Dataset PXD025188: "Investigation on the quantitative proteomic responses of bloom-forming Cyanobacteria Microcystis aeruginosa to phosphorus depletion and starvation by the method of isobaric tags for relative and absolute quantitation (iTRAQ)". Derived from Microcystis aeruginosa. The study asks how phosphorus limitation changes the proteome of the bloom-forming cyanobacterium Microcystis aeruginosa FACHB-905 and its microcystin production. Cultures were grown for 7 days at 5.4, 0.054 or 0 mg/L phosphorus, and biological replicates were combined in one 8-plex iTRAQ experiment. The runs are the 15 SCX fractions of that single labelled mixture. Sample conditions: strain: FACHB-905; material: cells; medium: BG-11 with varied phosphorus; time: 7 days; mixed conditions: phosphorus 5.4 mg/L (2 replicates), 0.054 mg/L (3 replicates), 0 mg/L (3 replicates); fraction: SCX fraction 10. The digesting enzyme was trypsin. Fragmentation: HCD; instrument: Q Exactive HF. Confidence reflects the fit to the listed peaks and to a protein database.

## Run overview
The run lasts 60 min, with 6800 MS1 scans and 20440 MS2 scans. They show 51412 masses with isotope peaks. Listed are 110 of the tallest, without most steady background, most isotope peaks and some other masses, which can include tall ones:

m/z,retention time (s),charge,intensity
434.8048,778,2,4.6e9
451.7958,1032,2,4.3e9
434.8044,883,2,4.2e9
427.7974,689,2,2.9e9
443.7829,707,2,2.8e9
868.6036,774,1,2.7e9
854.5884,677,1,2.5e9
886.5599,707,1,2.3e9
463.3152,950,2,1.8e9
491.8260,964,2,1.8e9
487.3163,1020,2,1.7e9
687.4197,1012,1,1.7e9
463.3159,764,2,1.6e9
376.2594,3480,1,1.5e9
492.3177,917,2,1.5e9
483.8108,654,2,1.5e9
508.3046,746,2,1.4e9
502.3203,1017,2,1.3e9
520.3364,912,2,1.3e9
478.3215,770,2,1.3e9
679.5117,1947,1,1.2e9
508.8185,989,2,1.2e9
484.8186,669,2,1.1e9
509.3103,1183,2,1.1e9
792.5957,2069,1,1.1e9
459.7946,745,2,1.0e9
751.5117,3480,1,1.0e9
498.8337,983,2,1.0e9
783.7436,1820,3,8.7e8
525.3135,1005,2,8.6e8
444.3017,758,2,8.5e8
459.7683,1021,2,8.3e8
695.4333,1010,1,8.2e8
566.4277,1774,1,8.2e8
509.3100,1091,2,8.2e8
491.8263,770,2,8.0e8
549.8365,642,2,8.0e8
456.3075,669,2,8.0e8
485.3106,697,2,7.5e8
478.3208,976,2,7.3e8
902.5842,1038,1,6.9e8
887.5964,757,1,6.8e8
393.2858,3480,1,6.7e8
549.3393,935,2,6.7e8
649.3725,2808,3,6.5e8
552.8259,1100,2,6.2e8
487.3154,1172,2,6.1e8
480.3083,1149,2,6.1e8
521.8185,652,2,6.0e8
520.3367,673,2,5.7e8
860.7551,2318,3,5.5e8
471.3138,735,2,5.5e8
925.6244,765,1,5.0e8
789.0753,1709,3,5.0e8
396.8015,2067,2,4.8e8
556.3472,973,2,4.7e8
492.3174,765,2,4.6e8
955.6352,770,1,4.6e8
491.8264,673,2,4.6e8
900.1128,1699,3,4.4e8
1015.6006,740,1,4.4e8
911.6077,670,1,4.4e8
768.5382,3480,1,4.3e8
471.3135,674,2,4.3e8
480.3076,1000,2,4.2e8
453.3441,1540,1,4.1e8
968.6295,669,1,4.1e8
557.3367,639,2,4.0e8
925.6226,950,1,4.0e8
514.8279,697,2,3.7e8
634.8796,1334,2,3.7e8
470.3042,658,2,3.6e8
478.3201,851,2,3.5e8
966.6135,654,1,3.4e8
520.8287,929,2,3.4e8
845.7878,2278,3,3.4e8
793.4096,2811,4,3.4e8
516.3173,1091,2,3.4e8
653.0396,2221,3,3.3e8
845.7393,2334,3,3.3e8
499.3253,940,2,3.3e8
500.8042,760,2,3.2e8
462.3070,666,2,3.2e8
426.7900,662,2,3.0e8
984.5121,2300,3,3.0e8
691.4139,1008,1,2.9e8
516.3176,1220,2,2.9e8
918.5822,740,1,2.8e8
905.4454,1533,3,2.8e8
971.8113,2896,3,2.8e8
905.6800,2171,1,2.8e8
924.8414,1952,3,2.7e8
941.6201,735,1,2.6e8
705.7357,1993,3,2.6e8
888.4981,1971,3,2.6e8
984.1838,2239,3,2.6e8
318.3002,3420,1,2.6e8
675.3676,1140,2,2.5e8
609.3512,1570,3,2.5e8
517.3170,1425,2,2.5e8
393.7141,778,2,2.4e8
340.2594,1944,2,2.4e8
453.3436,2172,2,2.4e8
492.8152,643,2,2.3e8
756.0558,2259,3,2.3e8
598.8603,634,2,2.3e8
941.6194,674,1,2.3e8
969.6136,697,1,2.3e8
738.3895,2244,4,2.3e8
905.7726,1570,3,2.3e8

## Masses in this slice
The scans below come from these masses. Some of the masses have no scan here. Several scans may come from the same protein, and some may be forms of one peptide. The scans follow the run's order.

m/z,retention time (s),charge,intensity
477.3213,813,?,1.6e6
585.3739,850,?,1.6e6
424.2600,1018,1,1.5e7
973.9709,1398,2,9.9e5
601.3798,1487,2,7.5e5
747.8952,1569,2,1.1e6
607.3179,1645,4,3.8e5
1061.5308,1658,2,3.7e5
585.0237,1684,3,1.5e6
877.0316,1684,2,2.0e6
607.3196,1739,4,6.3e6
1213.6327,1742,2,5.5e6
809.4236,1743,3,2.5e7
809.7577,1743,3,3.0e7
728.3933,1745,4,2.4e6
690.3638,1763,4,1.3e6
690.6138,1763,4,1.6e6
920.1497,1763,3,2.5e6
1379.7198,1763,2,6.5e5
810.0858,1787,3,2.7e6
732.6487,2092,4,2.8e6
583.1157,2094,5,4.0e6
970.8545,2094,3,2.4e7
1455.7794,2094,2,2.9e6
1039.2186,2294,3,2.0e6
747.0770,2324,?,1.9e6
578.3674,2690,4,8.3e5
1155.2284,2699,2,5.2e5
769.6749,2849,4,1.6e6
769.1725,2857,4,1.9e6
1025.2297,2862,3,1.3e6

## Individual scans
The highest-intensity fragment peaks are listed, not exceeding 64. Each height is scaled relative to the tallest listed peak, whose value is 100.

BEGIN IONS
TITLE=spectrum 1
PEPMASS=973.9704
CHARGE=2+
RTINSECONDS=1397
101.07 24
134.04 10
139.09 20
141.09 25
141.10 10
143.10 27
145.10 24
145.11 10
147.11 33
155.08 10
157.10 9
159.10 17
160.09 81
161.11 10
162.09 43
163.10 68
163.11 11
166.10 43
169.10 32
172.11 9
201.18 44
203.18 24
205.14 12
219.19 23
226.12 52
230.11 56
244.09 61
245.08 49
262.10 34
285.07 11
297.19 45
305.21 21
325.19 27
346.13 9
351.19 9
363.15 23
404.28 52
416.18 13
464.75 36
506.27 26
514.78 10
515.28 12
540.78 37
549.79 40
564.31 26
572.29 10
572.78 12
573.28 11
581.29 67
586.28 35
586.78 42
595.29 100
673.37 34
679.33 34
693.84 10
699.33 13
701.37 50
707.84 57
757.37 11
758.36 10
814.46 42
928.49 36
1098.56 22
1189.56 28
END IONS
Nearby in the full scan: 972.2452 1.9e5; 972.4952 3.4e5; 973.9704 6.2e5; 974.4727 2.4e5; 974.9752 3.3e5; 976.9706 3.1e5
Candidates:
- (itraq8)-VC(cam)HLNTC(cam)PAGVATQD: confident, 99%
Fragment matches: 101.07: imm(Q), 134.04: y1, 141.10: int. PA-CO, 157.10: int. GV, 169.10: int. PA, 226.12: int. PAG, 230.11: int. TQ, 244.09: y2-H2O, 245.08: y2-NH3, 262.10: y2, 325.19: int. PAGV, 346.13: y3-NH3, 363.15: y3, 404.28: b1, 416.18: y4-H2O, 564.31: b2, 586.28: b7-H2O²⁺, 586.78: b7-H2O²⁺ isotope, 595.29: b7²⁺, 673.37: a3, 679.33: b9²⁺, 699.33: b10-NH3²⁺, 701.37: b3, 707.84: b10²⁺, 757.37: b11²⁺, 758.36: y8, 814.46: b4, 928.49: b5, 1189.56: b7

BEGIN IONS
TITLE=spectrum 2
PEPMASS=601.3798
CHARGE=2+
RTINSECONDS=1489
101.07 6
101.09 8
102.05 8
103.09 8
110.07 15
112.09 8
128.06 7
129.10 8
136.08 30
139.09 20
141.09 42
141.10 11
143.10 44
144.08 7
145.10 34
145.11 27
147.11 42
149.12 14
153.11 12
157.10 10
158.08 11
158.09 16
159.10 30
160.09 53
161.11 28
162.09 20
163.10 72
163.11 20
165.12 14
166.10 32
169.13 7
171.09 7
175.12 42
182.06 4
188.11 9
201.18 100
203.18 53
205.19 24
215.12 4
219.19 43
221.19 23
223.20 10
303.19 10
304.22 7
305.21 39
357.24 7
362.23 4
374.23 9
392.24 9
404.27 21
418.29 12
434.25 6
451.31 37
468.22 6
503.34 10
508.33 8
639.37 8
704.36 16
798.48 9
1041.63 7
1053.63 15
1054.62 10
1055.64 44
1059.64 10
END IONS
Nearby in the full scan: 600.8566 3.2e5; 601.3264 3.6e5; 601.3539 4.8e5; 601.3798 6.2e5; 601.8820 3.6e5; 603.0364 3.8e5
Candidates:
- (itraq8)-VVVLGPTGR: fairly confident, 90%
Fragment matches: 112.09: imm(R-NH3), 158.09: y1-NH3, 175.12: y1, 404.27: b1, 503.34: b2, 798.48: y8

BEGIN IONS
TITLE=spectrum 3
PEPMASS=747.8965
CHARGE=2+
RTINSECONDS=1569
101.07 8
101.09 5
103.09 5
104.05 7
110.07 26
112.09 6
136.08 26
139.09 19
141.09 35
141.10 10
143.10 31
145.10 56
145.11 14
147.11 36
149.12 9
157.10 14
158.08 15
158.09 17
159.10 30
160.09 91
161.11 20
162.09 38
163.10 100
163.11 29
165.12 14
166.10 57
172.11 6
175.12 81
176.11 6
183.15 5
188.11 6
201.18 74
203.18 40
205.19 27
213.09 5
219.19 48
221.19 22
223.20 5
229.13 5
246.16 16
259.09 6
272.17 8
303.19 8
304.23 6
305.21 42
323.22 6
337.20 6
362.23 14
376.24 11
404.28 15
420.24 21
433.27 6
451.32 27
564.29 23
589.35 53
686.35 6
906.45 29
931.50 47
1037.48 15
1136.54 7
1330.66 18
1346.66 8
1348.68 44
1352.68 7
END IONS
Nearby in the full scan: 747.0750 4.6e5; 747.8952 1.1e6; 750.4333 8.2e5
Candidates:
- (itraq8)-GSDLGGDMVIAR: confident, 99%
Fragment matches: 104.05: imm(M), 112.09: imm(R-NH3), 158.09: y1-NH3, 175.12: y1, 229.13: y2-NH3, 246.16: y2, 362.23: b1, 564.29: b3, 589.35: y5, 906.45: b7, 931.50: y9, 1037.48: b8, 1136.54: b9

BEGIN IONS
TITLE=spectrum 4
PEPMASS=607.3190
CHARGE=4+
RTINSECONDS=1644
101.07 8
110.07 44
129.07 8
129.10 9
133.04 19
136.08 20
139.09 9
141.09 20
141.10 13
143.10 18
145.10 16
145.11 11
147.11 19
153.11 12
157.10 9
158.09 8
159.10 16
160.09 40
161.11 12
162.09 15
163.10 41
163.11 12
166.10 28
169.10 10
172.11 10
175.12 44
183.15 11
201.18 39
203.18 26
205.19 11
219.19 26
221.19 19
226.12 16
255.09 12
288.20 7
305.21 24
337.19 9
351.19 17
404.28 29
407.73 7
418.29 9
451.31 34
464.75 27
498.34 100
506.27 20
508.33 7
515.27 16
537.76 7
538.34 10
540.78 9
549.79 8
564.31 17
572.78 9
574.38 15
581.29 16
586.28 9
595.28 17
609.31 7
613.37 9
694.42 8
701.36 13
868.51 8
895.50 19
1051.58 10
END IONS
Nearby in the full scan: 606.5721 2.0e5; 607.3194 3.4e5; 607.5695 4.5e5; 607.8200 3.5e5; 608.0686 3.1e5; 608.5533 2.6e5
Against scan 1, the neutral mass is about 479.32 Da heavier. Recurring here: scan 1's b1, b2, b3 and b7²⁺. Shifted by that mass: scan 1's y1 to 613.37 (y5 here).
Candidates:
- (itraq8)-VC(cam)HLNTC(cam)PAGVATQDPLLR: confident, 99%
Fragment matches: 101.07: imm(Q), 110.07: imm(H), 133.04: imm(C(cam)), 158.09: y1-NH3, 175.12: y1, 226.12: int. PAG, 288.20: y2, 305.21: whole tag, 351.19: b3²⁺, 404.28: b1, 407.73: b4²⁺, 464.75: b5²⁺, 498.34: y4, 506.27: b6-H2O²⁺, 515.27: b6²⁺, 564.31: b2, 586.28: b7-H2O²⁺, 595.28: b7²⁺, 613.37: y5, 701.36: b3, 895.50: y8-H2O, 1051.58: y10-H2O

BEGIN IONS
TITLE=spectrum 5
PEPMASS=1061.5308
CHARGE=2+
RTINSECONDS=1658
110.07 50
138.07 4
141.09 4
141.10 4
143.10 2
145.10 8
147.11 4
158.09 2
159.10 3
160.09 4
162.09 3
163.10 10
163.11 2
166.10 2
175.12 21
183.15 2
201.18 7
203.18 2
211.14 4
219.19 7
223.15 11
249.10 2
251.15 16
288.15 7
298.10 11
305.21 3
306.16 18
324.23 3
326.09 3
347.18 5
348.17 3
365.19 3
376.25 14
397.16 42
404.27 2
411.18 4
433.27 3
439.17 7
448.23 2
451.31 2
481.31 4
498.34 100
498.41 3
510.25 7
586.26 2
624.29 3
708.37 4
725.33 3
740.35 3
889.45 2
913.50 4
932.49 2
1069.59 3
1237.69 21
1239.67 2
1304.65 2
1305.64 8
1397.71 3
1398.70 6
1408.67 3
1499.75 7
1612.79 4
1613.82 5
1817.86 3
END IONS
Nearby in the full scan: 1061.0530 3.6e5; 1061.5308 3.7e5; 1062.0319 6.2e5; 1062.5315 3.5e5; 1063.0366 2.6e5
Compared with scan 4, this peptide measures about 304.20 Da lighter. Shared peaks include scan 4's y1 and y4. Shifted by that mass: that scan's b3 to 397.16.
Candidates:
- VC(cam)HLNTC(cam)PAGVATQDPLLR: confident, 99%
Fragment matches: 110.07: imm(H), 158.09: y1-NH3, 175.12: y1, 183.15: int. PL-CO, 211.14: int. PL, 223.15: int. HL-CO, 251.15: int. HL, 298.10: int. C(cam)H, 324.23: int. PLL, 365.19: int. HLN, 397.16: b3, 411.18: int. C(cam)HL, 481.31: y4-NH3, 498.34: y4, 510.25: b4, 624.29: b5, 725.33: b6, 913.50: y8, 1069.59: y10, 1237.69: y12, 1397.71: y13, 1612.79: y15

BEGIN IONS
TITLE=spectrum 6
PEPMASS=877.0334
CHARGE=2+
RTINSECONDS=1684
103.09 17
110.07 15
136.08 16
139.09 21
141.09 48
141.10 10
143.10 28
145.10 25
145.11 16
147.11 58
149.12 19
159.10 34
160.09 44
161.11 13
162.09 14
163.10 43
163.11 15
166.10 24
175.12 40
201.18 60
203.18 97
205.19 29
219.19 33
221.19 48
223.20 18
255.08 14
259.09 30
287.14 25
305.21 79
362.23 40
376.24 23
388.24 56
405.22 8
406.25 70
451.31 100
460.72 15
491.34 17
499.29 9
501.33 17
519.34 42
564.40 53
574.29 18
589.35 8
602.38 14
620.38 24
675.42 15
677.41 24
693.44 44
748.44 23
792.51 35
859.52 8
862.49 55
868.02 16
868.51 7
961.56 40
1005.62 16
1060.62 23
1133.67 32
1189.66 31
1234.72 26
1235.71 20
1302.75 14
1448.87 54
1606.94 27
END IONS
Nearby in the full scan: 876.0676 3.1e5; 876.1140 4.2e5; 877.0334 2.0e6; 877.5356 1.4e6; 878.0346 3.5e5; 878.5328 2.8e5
Candidates:
- (itraq8)-TLTGANVVELK(itraq8): confident, 99%
Fragment matches: 406.25: b1, 451.31: y1, 491.34: a2, 501.33: b2-H2O, 519.34: b2, 564.40: y2, 602.38: b3-H2O, 620.38: b3, 675.42: y3-H2O, 677.41: b4, 693.44: y3, 748.44: b5, 792.51: y4, 862.49: b6, 868.02: prec-H2O²⁺, 868.51: prec-NH3²⁺, 961.56: b7, 1005.62: y6, 1060.62: b8, 1133.67: y8, 1189.66: b9, 1234.72: y9, 1302.75: b10

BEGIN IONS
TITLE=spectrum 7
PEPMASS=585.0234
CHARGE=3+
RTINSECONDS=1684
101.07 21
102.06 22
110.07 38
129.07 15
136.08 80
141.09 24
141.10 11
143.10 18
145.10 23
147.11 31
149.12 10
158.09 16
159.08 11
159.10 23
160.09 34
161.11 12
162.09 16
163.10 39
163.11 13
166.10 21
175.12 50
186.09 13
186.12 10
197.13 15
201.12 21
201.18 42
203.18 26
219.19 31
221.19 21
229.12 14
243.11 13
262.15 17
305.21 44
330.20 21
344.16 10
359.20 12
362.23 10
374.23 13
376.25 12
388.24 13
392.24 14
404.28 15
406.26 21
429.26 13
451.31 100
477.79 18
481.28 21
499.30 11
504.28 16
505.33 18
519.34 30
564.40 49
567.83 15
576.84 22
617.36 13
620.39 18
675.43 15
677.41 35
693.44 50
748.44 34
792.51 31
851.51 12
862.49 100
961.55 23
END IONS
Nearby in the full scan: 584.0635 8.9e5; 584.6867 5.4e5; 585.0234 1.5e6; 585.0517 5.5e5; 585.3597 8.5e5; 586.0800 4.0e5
The same neutral mass as scan 6, at another charge and at about the same time. Recurring here: that scan's b4, b5, b6, b7, y1, y2, y3 and y4.
Candidates:
- (itraq8)-TLTGANVVELK(itraq8): confident, 99%
Fragment matches: 102.06: imm(E), 305.21: whole tag, 344.16: int. TGAN, 388.24: y4-NH3²⁺, 406.26: b1, 451.31: y1, 519.34: b2, 564.40: y2, 620.39: b3, 675.43: y3-H2O, 677.41: b4, 693.44: y3, 748.44: b5, 792.51: y4, 862.49: b6, 961.55: b7

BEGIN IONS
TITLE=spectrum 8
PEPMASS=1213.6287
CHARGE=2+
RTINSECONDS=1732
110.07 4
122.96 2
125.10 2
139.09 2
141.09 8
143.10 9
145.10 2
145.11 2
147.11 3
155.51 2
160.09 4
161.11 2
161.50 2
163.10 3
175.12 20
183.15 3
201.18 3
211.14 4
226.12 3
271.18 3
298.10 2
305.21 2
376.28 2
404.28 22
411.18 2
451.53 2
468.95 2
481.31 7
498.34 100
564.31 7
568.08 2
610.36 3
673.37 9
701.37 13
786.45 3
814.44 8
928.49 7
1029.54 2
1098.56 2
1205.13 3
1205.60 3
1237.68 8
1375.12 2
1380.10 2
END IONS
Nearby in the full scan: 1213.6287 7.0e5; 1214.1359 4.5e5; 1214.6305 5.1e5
Same neutral mass as scan 4, at another charge. The peaks in common include scan 4's b1, b2, b3, y1 and y4.
Candidates:
- (itraq8)-VC(cam)HLNTC(cam)PAGVATQDPLLR: confident, 99%
Fragment matches: 110.07: imm(H), 175.12: y1, 183.15: int. PL-CO, 211.14: int. PL, 226.12: int. PAG, 271.18: y2-NH3, 298.10: int. C(cam)H, 376.28: a1, 404.28: b1, 481.31: y4-NH3, 498.34: y4, 564.31: b2, 673.37: a3, 701.37: b3, 786.45: a4, 814.44: b4, 928.49: b5, 1029.54: b6, 1205.13: prec-NH3²⁺, 1237.68: y12

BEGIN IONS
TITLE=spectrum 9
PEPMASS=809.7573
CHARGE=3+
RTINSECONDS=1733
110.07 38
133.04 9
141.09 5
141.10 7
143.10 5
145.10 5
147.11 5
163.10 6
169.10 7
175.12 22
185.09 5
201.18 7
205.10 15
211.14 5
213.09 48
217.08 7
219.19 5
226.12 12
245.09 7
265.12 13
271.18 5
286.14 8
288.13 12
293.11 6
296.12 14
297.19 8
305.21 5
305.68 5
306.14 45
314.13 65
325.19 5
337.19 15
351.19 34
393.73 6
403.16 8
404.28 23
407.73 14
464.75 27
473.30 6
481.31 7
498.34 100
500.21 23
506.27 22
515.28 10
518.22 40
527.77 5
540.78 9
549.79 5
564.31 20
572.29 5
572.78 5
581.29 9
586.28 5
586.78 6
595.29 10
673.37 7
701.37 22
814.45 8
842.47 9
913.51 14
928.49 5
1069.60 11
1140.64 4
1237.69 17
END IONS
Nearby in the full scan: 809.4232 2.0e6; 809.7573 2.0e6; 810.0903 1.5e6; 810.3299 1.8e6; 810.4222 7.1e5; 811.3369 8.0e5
Candidates:
- (itraq8)-VC(cam)HLNTC(cam)PAGVATQDPLLR as its M+1 isotope: confident, 99%
Fragment matches: 110.07: imm(H), 133.04: imm(C(cam)), 141.10: int. PA-CO, 169.10: int. PA, 175.12: y1, 185.09: int. DP-CO, 211.14: int. PL, 213.09: int. DP, 226.12: int. PAG, 271.18: y2-NH3, 325.19: int. PAGV, 351.19: b3²⁺, 404.28: b1, 407.73: b4²⁺, 464.75: b5²⁺, 481.31: y4-NH3, 498.34: y4, 506.27: b6-H2O²⁺, 515.28: b6²⁺, 564.31: b2, 586.28: b7-H2O²⁺, 586.78: b7-NH3²⁺, 595.29: b7²⁺, 673.37: a3, 701.37: b3, 814.45: b4, 842.47: y7, 913.51: y8, 928.49: b5, 1069.60: y10, 1140.64: y11, 1237.69: y12

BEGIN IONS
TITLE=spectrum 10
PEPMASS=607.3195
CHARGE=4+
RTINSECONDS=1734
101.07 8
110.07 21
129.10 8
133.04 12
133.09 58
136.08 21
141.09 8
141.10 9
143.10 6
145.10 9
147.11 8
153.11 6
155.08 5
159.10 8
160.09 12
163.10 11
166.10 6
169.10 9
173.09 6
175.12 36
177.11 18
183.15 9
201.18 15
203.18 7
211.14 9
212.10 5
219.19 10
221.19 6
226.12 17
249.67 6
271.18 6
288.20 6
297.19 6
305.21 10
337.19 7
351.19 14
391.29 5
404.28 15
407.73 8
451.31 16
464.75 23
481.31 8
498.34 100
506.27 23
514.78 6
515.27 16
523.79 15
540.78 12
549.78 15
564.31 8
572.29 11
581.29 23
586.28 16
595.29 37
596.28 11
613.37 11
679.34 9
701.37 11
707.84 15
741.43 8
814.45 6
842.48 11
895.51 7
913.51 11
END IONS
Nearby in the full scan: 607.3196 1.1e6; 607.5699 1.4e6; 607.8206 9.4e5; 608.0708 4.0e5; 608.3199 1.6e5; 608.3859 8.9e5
Same precursor as scan 4, but 2 min later. The peaks in common include scan 4's b4²⁺, b5²⁺, b6²⁺, b7²⁺, y1, y2, y4 and y5.
Candidates:
- (itraq8)-VC(cam)HLNTC(cam)PAGVATQDPLLR: confident, 99%
Fragment matches: 101.07: imm(Q), 110.07: imm(H), 133.04: imm(C(cam)), 141.10: int. PA-CO, 155.08: int. AT-H2O, 169.10: int. PA, 173.09: int. AT, 175.12: y1, 183.15: int. PL-CO, 211.14: int. PL, 226.12: int. PAG, 249.67: y4²⁺, 271.18: y2-NH3, 288.20: y2, 351.19: b3²⁺, 404.28: b1, 407.73: b4²⁺, 464.75: b5²⁺, 481.31: y4-NH3, 498.34: y4, 506.27: b6-H2O²⁺, 515.27: b6²⁺, 564.31: b2, 586.28: b7-H2O²⁺, 595.29: b7²⁺, 613.37: y5, 679.34: b9²⁺, 701.37: b3, 707.84: b10²⁺, 741.43: y6, 814.45: b4, 842.48: y7, 895.51: y8-H2O, 913.51: y8

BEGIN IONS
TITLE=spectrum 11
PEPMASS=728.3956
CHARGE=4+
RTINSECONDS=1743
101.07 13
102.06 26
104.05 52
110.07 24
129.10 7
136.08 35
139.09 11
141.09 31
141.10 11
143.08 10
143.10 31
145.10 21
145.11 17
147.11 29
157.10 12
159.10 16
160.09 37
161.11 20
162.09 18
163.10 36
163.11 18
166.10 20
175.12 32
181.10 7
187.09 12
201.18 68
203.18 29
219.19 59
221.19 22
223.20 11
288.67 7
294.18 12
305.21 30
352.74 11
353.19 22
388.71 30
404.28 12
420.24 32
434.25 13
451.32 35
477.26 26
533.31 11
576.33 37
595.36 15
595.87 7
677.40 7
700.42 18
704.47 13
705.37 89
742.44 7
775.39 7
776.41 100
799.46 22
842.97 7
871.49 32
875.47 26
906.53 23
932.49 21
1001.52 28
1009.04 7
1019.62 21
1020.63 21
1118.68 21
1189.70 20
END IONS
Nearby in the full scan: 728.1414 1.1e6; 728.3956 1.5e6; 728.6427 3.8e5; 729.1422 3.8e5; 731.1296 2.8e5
Candidates:
- (itraq8)-DGVEAVGSMGSDTPLAVLSDRPK(itraq8) as its M+1 isotope: confident, 99%
Fragment matches: 102.06: imm(E), 104.05: imm(M), 129.10: int. GV-CO, 157.10: int. GV, 305.21: whole tag, 352.74: y3²⁺, 420.24: b1, 451.32: y1, 477.26: b2, 576.33: b3, 595.36: y8²⁺, 700.42: y10²⁺, 704.47: y3, 705.37: b4, 742.44: y11-NH3²⁺, 776.41: b5, 799.46: y12-H2O²⁺, 842.97: y13-H2O²⁺, 871.49: y14-H2O²⁺, 875.47: b6, 906.53: y5, 932.49: b7, 1001.52: b8-H2O, 1009.04: y17-H2O²⁺, 1019.62: y6, 1020.63: y6 isotope, 1118.68: y7, 1189.70: y8

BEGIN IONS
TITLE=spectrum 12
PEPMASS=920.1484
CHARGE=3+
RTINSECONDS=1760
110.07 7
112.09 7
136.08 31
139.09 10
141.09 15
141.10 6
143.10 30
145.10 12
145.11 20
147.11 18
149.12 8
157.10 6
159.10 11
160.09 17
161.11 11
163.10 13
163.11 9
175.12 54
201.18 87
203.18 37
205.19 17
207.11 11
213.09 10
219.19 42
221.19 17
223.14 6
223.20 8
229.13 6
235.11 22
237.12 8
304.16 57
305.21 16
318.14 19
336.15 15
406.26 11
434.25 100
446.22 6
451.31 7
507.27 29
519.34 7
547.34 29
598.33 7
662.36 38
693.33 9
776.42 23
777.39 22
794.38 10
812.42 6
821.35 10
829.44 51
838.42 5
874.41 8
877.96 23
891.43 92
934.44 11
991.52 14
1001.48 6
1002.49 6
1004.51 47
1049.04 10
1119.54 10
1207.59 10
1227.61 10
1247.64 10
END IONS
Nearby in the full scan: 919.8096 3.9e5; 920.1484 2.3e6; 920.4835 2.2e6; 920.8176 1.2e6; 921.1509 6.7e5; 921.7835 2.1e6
Candidates:
- (itraq8)-EIN(deam)DTLTDK(itraq8)DIPTGEGGFAR: confident, 99%
Fragment matches: 112.09: imm(R-NH3), 175.12: y1, 229.13: y2-NH3, 406.26: a1, 434.25: b1, 446.22: y9²⁺, 507.27: y5, 519.34: a2, 547.34: b2, 662.36: b3, 693.33: y7, 776.42: y12²⁺, 777.39: b4, 794.38: y8, 874.41: y9-NH3, 877.96: b10²⁺, 891.43: y9, 991.52: b6, 1004.51: y10, 1049.04: y17²⁺, 1119.54: y11, 1207.59: b8

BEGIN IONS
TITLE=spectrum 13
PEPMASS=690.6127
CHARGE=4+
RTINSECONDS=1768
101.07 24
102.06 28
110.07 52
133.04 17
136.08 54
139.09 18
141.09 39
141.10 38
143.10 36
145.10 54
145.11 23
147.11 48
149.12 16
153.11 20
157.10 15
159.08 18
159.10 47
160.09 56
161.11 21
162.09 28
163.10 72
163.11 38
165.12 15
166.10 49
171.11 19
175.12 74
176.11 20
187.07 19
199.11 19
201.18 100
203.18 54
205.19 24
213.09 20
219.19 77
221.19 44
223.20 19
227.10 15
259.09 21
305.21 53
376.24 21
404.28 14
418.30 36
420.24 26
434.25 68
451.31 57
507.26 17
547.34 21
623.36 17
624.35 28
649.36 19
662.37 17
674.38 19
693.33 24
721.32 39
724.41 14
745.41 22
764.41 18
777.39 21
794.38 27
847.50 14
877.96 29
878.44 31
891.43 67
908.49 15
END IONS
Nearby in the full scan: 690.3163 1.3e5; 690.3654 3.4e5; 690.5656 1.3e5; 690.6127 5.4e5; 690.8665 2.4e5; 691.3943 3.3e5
Candidates:
- (itraq8)-EIN(deam)DTLTDK(itraq8)DIPTGEGGFAR as its M+1 isotope: fairly confident, 85%
- something unlisted: doubtful, 15%
Fragment matches: 102.06: imm(E), 175.12: y1, 434.25: b1, 507.26: y5, 547.34: b2, 662.37: b3, 693.33: y7, 777.39: b4, 794.38: y8, 877.96: b10²⁺, 878.44: b5, 891.43: y9

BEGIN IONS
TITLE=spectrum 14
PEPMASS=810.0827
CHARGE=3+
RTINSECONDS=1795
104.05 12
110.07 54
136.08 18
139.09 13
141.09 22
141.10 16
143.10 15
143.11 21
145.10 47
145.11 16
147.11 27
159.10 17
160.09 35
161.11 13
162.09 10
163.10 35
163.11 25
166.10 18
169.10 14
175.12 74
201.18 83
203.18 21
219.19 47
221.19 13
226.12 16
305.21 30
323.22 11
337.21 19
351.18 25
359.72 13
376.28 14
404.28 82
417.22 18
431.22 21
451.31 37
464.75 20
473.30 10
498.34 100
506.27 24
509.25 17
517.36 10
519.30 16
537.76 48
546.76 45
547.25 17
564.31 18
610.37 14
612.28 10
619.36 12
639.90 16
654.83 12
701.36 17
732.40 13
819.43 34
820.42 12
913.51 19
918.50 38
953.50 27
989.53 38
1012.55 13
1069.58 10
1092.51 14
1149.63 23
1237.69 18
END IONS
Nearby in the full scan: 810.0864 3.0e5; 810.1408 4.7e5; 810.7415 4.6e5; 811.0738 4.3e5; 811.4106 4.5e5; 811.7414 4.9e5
Candidates:
- (itraq8)-VC(cam)HLN(deam)TC(cam)PAGVATQDPLLR as its M+1 isotope: tentative, 45%
- (itraq8)-VC(cam)HLNTC(cam)PAGVATQDPLLR as its M+2 isotope: tentative, 45%
The 1 Da shift has two readings: isotope or deamidation.
Fragment matches, taking the likeliest candidate: 110.07: imm(H), 175.12: y1, 226.12: int. PAG, 305.21: whole tag, 351.18: b3²⁺, 376.28: a1, 404.28: b1, 498.34: y4, 564.31: b2, 701.36: b3, 913.51: y8, 1069.58: y10, 1237.69: y12

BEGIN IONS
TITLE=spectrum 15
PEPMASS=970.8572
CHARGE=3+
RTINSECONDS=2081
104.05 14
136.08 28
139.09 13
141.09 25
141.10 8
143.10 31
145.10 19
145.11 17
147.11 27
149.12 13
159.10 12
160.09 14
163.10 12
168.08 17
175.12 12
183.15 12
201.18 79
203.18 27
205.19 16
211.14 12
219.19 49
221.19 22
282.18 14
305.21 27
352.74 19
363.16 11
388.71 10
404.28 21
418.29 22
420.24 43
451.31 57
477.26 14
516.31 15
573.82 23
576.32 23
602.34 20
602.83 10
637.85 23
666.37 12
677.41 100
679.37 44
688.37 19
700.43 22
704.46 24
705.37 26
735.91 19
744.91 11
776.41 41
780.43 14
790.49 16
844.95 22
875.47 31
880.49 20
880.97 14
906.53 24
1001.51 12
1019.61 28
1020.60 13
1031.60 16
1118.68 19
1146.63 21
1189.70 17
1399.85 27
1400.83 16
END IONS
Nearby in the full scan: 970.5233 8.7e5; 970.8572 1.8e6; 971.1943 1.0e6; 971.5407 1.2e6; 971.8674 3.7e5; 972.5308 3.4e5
Candidates:
- (itraq8)-DGVEAVGSMGSDTPLAVLSDRPK(itraq8) as its M+1 isotope: confident, 99%
Fragment matches: 104.05: imm(M), 282.18: int. PLA, 305.21: whole tag, 352.74: y3²⁺, 420.24: b1, 451.31: y1, 477.26: b2, 576.32: b3, 700.43: y10²⁺, 704.46: y3, 705.37: b4, 776.41: b5, 875.47: b6, 880.49: y14²⁺, 906.53: y5, 1001.51: b8-H2O, 1019.61: y6, 1118.68: y7, 1189.70: y8, 1399.85: y10

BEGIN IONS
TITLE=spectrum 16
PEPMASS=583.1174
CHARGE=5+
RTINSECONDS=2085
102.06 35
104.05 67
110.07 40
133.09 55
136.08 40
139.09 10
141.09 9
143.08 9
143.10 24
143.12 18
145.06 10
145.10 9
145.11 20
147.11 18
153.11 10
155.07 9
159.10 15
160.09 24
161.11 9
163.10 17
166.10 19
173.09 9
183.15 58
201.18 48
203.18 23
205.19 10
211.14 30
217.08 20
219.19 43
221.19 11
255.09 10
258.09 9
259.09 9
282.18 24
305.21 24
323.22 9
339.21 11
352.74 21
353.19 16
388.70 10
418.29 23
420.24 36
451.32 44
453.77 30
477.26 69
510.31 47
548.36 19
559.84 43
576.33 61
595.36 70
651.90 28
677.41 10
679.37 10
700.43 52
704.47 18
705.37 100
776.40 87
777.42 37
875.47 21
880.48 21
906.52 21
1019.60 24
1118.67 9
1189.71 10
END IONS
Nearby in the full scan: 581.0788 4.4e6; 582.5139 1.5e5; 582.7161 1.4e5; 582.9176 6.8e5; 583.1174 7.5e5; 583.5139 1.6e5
Candidates:
- (itraq8)-DGVEAVGSMGSDTPLAVLSDRPK(itraq8) as its M+2 isotope: confident, 99%
Fragment matches: 102.06: imm(E), 104.05: imm(M), 145.06: int. GS, 183.15: int. PL-CO, 211.14: int. PL, 217.08: int. DT, 282.18: int. PLA, 305.21: whole tag, 352.74: y3²⁺, 420.24: b1, 451.32: y1, 453.77: y5²⁺, 477.26: b2, 510.31: y6²⁺, 548.36: y2, 559.84: y7²⁺, 576.33: b3, 595.36: y8²⁺, 651.90: y9²⁺, 700.43: y10²⁺, 704.47: y3, 705.37: b4, 776.40: b5, 875.47: b6, 880.48: y14²⁺, 906.52: y5, 1019.60: y6, 1118.67: y7, 1189.71: y8

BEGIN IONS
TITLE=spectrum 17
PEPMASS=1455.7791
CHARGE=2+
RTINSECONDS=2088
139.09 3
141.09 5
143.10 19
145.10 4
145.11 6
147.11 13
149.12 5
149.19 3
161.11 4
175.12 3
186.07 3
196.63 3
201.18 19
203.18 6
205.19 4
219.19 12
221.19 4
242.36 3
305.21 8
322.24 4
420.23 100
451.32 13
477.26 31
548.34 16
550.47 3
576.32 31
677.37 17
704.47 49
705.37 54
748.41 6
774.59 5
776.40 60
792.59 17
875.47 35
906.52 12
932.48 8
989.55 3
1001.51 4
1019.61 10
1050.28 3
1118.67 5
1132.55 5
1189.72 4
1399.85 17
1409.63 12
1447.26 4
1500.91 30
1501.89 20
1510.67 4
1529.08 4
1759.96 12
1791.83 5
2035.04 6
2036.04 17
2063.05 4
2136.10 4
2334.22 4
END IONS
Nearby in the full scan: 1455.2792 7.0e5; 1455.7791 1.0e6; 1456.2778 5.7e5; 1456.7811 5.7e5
Candidates:
- (itraq8)-DGVEAVGSMGSDTPLAVLSDRPK(itraq8) as its M+1 isotope: confident, 99%
Fragment matches: 305.21: whole tag, 420.23: b1, 451.32: y1, 477.26: b2, 548.34: a3, 576.32: b3, 677.37: a4, 704.47: y3, 705.37: b4, 748.41: a5, 776.40: b5, 875.47: b6, 906.52: y5, 932.48: b7, 989.55: y16²⁺, 1001.51: b8-H2O, 1019.61: y6, 1118.67: y7, 1132.55: b9-H2O, 1189.72: y8, 1399.85: y10, 1409.63: b12, 1500.91: y11, 1510.67: b13, 1759.96: y14, 1791.83: b16, 2035.04: y17, 2036.04: y17 isotope, 2334.22: y20

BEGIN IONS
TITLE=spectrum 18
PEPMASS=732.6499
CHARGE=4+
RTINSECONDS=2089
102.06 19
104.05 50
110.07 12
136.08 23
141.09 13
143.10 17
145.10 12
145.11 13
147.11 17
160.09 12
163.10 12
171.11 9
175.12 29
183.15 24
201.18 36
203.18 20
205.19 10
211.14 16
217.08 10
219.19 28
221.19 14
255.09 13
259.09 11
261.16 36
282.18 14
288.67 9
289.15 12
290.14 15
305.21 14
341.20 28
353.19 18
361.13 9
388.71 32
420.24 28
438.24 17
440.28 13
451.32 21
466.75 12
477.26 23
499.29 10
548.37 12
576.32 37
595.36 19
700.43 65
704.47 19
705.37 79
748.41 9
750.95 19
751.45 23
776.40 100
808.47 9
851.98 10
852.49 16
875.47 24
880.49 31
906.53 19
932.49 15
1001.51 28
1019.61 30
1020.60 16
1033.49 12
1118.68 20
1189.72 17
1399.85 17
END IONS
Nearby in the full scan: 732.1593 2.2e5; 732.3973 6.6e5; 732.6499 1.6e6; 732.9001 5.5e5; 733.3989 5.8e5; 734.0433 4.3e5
Candidates:
- (itraq8)-DGVEAVGSM(ox)GSDTPLAVLSDRPK(itraq8) as its M+2 isotope: fairly confident, 90%
Fragment matches: 102.06: imm(E), 104.05: imm(M), 171.11: int. AV, 183.15: int. PL-CO, 211.14: int. PL, 217.08: int. DT, 282.18: int. PLA, 361.13: int. GSDT, 420.24: b1, 451.32: y1, 477.26: b2, 548.37: y2, 576.32: b3, 595.36: y8²⁺, 700.43: y10²⁺, 704.47: y3, 705.37: b4, 748.41: a5, 750.95: y11²⁺, 751.45: y11²⁺ isotope, 776.40: b5, 808.47: y12²⁺, 851.98: y13²⁺, 852.49: y13²⁺ isotope, 875.47: b6, 880.49: y14²⁺, 906.53: y5, 932.49: b7, 1001.51: b8-H2O, 1019.61: y6, 1118.68: y7, 1189.72: y8, 1399.85: y10

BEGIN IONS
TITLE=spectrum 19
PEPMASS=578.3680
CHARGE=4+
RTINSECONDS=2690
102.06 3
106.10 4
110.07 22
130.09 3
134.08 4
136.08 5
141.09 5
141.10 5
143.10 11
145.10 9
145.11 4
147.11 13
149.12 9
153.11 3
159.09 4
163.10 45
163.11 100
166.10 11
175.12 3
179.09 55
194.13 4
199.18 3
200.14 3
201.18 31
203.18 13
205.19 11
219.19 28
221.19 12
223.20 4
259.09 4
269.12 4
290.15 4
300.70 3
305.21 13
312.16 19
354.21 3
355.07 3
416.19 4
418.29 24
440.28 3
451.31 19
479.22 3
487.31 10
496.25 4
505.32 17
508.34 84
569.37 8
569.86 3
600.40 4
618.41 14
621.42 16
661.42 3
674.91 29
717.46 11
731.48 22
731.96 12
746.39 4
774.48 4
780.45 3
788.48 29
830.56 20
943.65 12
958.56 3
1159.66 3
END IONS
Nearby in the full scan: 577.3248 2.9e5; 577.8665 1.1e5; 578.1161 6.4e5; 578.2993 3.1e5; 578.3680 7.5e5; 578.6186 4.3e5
Candidates:
- (itraq8)-LSILVLHGPNLNLLGK(itraq8) as its M+1 isotope: confident, 99%
Fragment matches: 110.07: imm(H), 269.12: int. GPN, 305.21: whole tag, 418.29: b1, 451.31: y1, 487.31: b2-H2O, 505.32: b2, 508.34: y2, 569.37: b8²⁺, 600.40: b3-H2O, 618.41: b3, 621.42: y3, 674.91: b10²⁺, 731.48: b4, 788.48: b12²⁺, 830.56: b5, 943.65: b6

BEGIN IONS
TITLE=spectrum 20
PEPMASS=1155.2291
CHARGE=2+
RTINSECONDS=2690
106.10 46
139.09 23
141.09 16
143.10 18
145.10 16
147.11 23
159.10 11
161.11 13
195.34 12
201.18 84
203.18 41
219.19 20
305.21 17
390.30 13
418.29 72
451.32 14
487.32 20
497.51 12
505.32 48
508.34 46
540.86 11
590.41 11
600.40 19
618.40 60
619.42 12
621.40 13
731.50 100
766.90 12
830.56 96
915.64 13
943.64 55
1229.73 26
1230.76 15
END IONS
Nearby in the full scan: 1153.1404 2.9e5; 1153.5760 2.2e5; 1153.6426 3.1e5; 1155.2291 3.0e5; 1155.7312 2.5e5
Candidates:
- (itraq8)-LSILVLHGPNLNLLGK(itraq8): confident, 99%
Fragment matches: 305.21: whole tag, 390.30: a1, 418.29: b1, 451.32: y1, 487.32: b2-H2O, 505.32: b2, 508.34: y2, 590.41: a3, 600.40: b3-H2O, 618.40: b3, 830.56: b5, 915.64: a6, 943.64: b6, 1229.73: y9

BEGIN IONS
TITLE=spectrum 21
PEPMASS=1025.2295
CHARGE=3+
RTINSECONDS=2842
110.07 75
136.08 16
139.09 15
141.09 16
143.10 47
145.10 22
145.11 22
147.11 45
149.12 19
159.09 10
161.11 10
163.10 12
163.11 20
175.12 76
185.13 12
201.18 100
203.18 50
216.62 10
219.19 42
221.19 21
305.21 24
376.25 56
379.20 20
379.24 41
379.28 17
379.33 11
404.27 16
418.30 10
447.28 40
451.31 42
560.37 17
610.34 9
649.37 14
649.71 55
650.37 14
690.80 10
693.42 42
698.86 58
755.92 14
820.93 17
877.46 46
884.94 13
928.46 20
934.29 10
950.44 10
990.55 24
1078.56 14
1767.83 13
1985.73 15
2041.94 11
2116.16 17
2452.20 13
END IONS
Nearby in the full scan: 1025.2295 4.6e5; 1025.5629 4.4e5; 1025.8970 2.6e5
Candidates:
- (itraq8)-AALMGELHGPDLMQSWLLLNQK(itraq8): confident, 99%
Fragment matches: 110.07: imm(H), 159.09: imm(W), 305.21: whole tag, 376.25: b1, 447.28: b2, 451.31: y1, 560.37: b3, 693.42: y3, 698.86: b11²⁺, 820.93: b13²⁺, 877.46: b6, 884.94: b14²⁺, 928.46: b15²⁺, 990.55: b7

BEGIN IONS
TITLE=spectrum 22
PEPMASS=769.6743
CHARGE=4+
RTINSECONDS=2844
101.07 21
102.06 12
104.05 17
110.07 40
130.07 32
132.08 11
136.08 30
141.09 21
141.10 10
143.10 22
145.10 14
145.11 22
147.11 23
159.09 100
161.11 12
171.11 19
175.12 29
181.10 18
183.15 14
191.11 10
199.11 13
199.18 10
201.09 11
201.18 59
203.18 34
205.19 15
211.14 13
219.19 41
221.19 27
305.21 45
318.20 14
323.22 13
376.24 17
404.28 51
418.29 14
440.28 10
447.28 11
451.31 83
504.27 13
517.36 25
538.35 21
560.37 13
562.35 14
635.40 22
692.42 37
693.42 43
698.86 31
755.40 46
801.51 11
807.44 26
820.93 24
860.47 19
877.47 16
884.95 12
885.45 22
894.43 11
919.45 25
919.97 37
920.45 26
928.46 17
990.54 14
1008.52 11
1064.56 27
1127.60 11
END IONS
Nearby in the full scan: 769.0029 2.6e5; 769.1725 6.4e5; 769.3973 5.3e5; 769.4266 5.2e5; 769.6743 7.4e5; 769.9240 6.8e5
Candidates:
- (itraq8)-AALMGELHGPDLMQSWLLLNQK(itraq8) as its M+2 isotope: confident, 99%
Fragment matches: 101.07: imm(Q), 102.06: imm(E), 104.05: imm(M), 110.07: imm(H), 159.09: imm(W), 305.21: whole tag, 376.24: b1, 447.28: b2, 451.31: y1, 560.37: b3, 562.35: y2-NH3, 693.42: y3, 698.86: b11²⁺, 755.40: b12²⁺, 820.93: b13²⁺, 877.47: b6, 884.95: b14²⁺, 885.45: b14²⁺ isotope, 919.45: b15-H2O²⁺, 919.97: b15-NH3²⁺, 928.46: b15²⁺, 990.54: b7, 1127.60: b8

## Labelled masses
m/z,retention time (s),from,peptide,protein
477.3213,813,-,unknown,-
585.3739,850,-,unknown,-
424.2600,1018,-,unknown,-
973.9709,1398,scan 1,(itraq8)-VC(cam)HLNTC(cam)PAGVATQD,gltB
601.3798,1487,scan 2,(itraq8)-VVVLGPTGR,gltB
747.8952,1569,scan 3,(itraq8)-GSDLGGDMVIAR,gltX
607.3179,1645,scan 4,(itraq8)-VC(cam)HLNTC(cam)PAGVATQDPLLR,gltB
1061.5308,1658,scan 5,VC(cam)HLNTC(cam)PAGVATQDPLLR,gltB
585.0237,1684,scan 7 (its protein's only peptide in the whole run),(itraq8)-TLTGANVVELK(itraq8),atpH (rests on one peptide)
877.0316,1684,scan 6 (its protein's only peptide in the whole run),(itraq8)-TLTGANVVELK(itraq8),atpH (rests on one peptide)
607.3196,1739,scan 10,(itraq8)-VC(cam)HLNTC(cam)PAGVATQDPLLR,gltB
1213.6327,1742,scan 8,(itraq8)-VC(cam)HLNTC(cam)PAGVATQDPLLR,gltB
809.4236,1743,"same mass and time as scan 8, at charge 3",(itraq8)-VC(cam)HLNTC(cam)PAGVATQDPLLR,gltB
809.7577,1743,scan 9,(itraq8)-VC(cam)HLNTC(cam)PAGVATQDPLLR as its M+1 isotope,gltB
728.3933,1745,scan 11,(itraq8)-DGVEAVGSMGSDTPLAVLSDRPK(itraq8) as its M+1 isotope,gltB
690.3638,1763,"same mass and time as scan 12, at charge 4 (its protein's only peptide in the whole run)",(itraq8)-EIN(deam)DTLTDK(itraq8)DIPTGEGGFAR,Peptidase (B0JKQ6) (rests on one peptide)
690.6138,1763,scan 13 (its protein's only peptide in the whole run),(itraq8)-EIN(deam)DTLTDK(itraq8)DIPTGEGGFAR as its M+1 isotope,Peptidase (B0JKQ6) (rests on one peptide)
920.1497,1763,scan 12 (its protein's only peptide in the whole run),(itraq8)-EIN(deam)DTLTDK(itraq8)DIPTGEGGFAR,Peptidase (B0JKQ6) (rests on one peptide)
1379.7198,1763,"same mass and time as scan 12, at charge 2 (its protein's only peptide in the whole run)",(itraq8)-EIN(deam)DTLTDK(itraq8)DIPTGEGGFAR,Peptidase (B0JKQ6) (rests on one peptide)
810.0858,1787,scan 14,(itraq8)-VC(cam)HLN(deam)TC(cam)PAGVATQDPLLR as its M+1 isotope (uncertain),gltB
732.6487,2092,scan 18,(itraq8)-DGVEAVGSM(ox)GSDTPLAVLSDRPK(itraq8) as its M+2 isotope,gltB
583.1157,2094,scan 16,(itraq8)-DGVEAVGSMGSDTPLAVLSDRPK(itraq8) as its M+2 isotope,gltB
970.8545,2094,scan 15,(itraq8)-DGVEAVGSMGSDTPLAVLSDRPK(itraq8) as its M+1 isotope,gltB
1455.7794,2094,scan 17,(itraq8)-DGVEAVGSMGSDTPLAVLSDRPK(itraq8) as its M+1 isotope,gltB
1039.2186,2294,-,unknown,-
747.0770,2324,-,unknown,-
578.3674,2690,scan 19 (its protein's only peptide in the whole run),(itraq8)-LSILVLHGPNLNLLGK(itraq8) as its M+1 isotope,aroQ (rests on one peptide)
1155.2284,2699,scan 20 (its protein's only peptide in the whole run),(itraq8)-LSILVLHGPNLNLLGK(itraq8),aroQ (rests on one peptide)
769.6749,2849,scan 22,(itraq8)-AALMGELHGPDLMQSWLLLNQK(itraq8) as its M+2 isotope,gltX
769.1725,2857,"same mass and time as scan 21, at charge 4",(itraq8)-AALMGELHGPDLMQSWLLLNQK(itraq8),gltX
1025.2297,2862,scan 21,(itraq8)-AALMGELHGPDLMQSWLLLNQK(itraq8),gltX

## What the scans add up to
- Scans 1, 2, 4, 5, 8, 9, 10, 11, 14, 15, 16, 17 and 18: 4 peptides of NADH-dependent glutamate synthase large subunit (gltB, B0JQB9). These scans cover residues 489-511, 1130-1148 and 1398-1406 of its 1524 residues.
- Scans 3, 21 and 22: 2 peptides of Glutamate--tRNA ligase (gltX, B0JY53). These scans cover residues 169-180 and 446-467 of its 480 residues.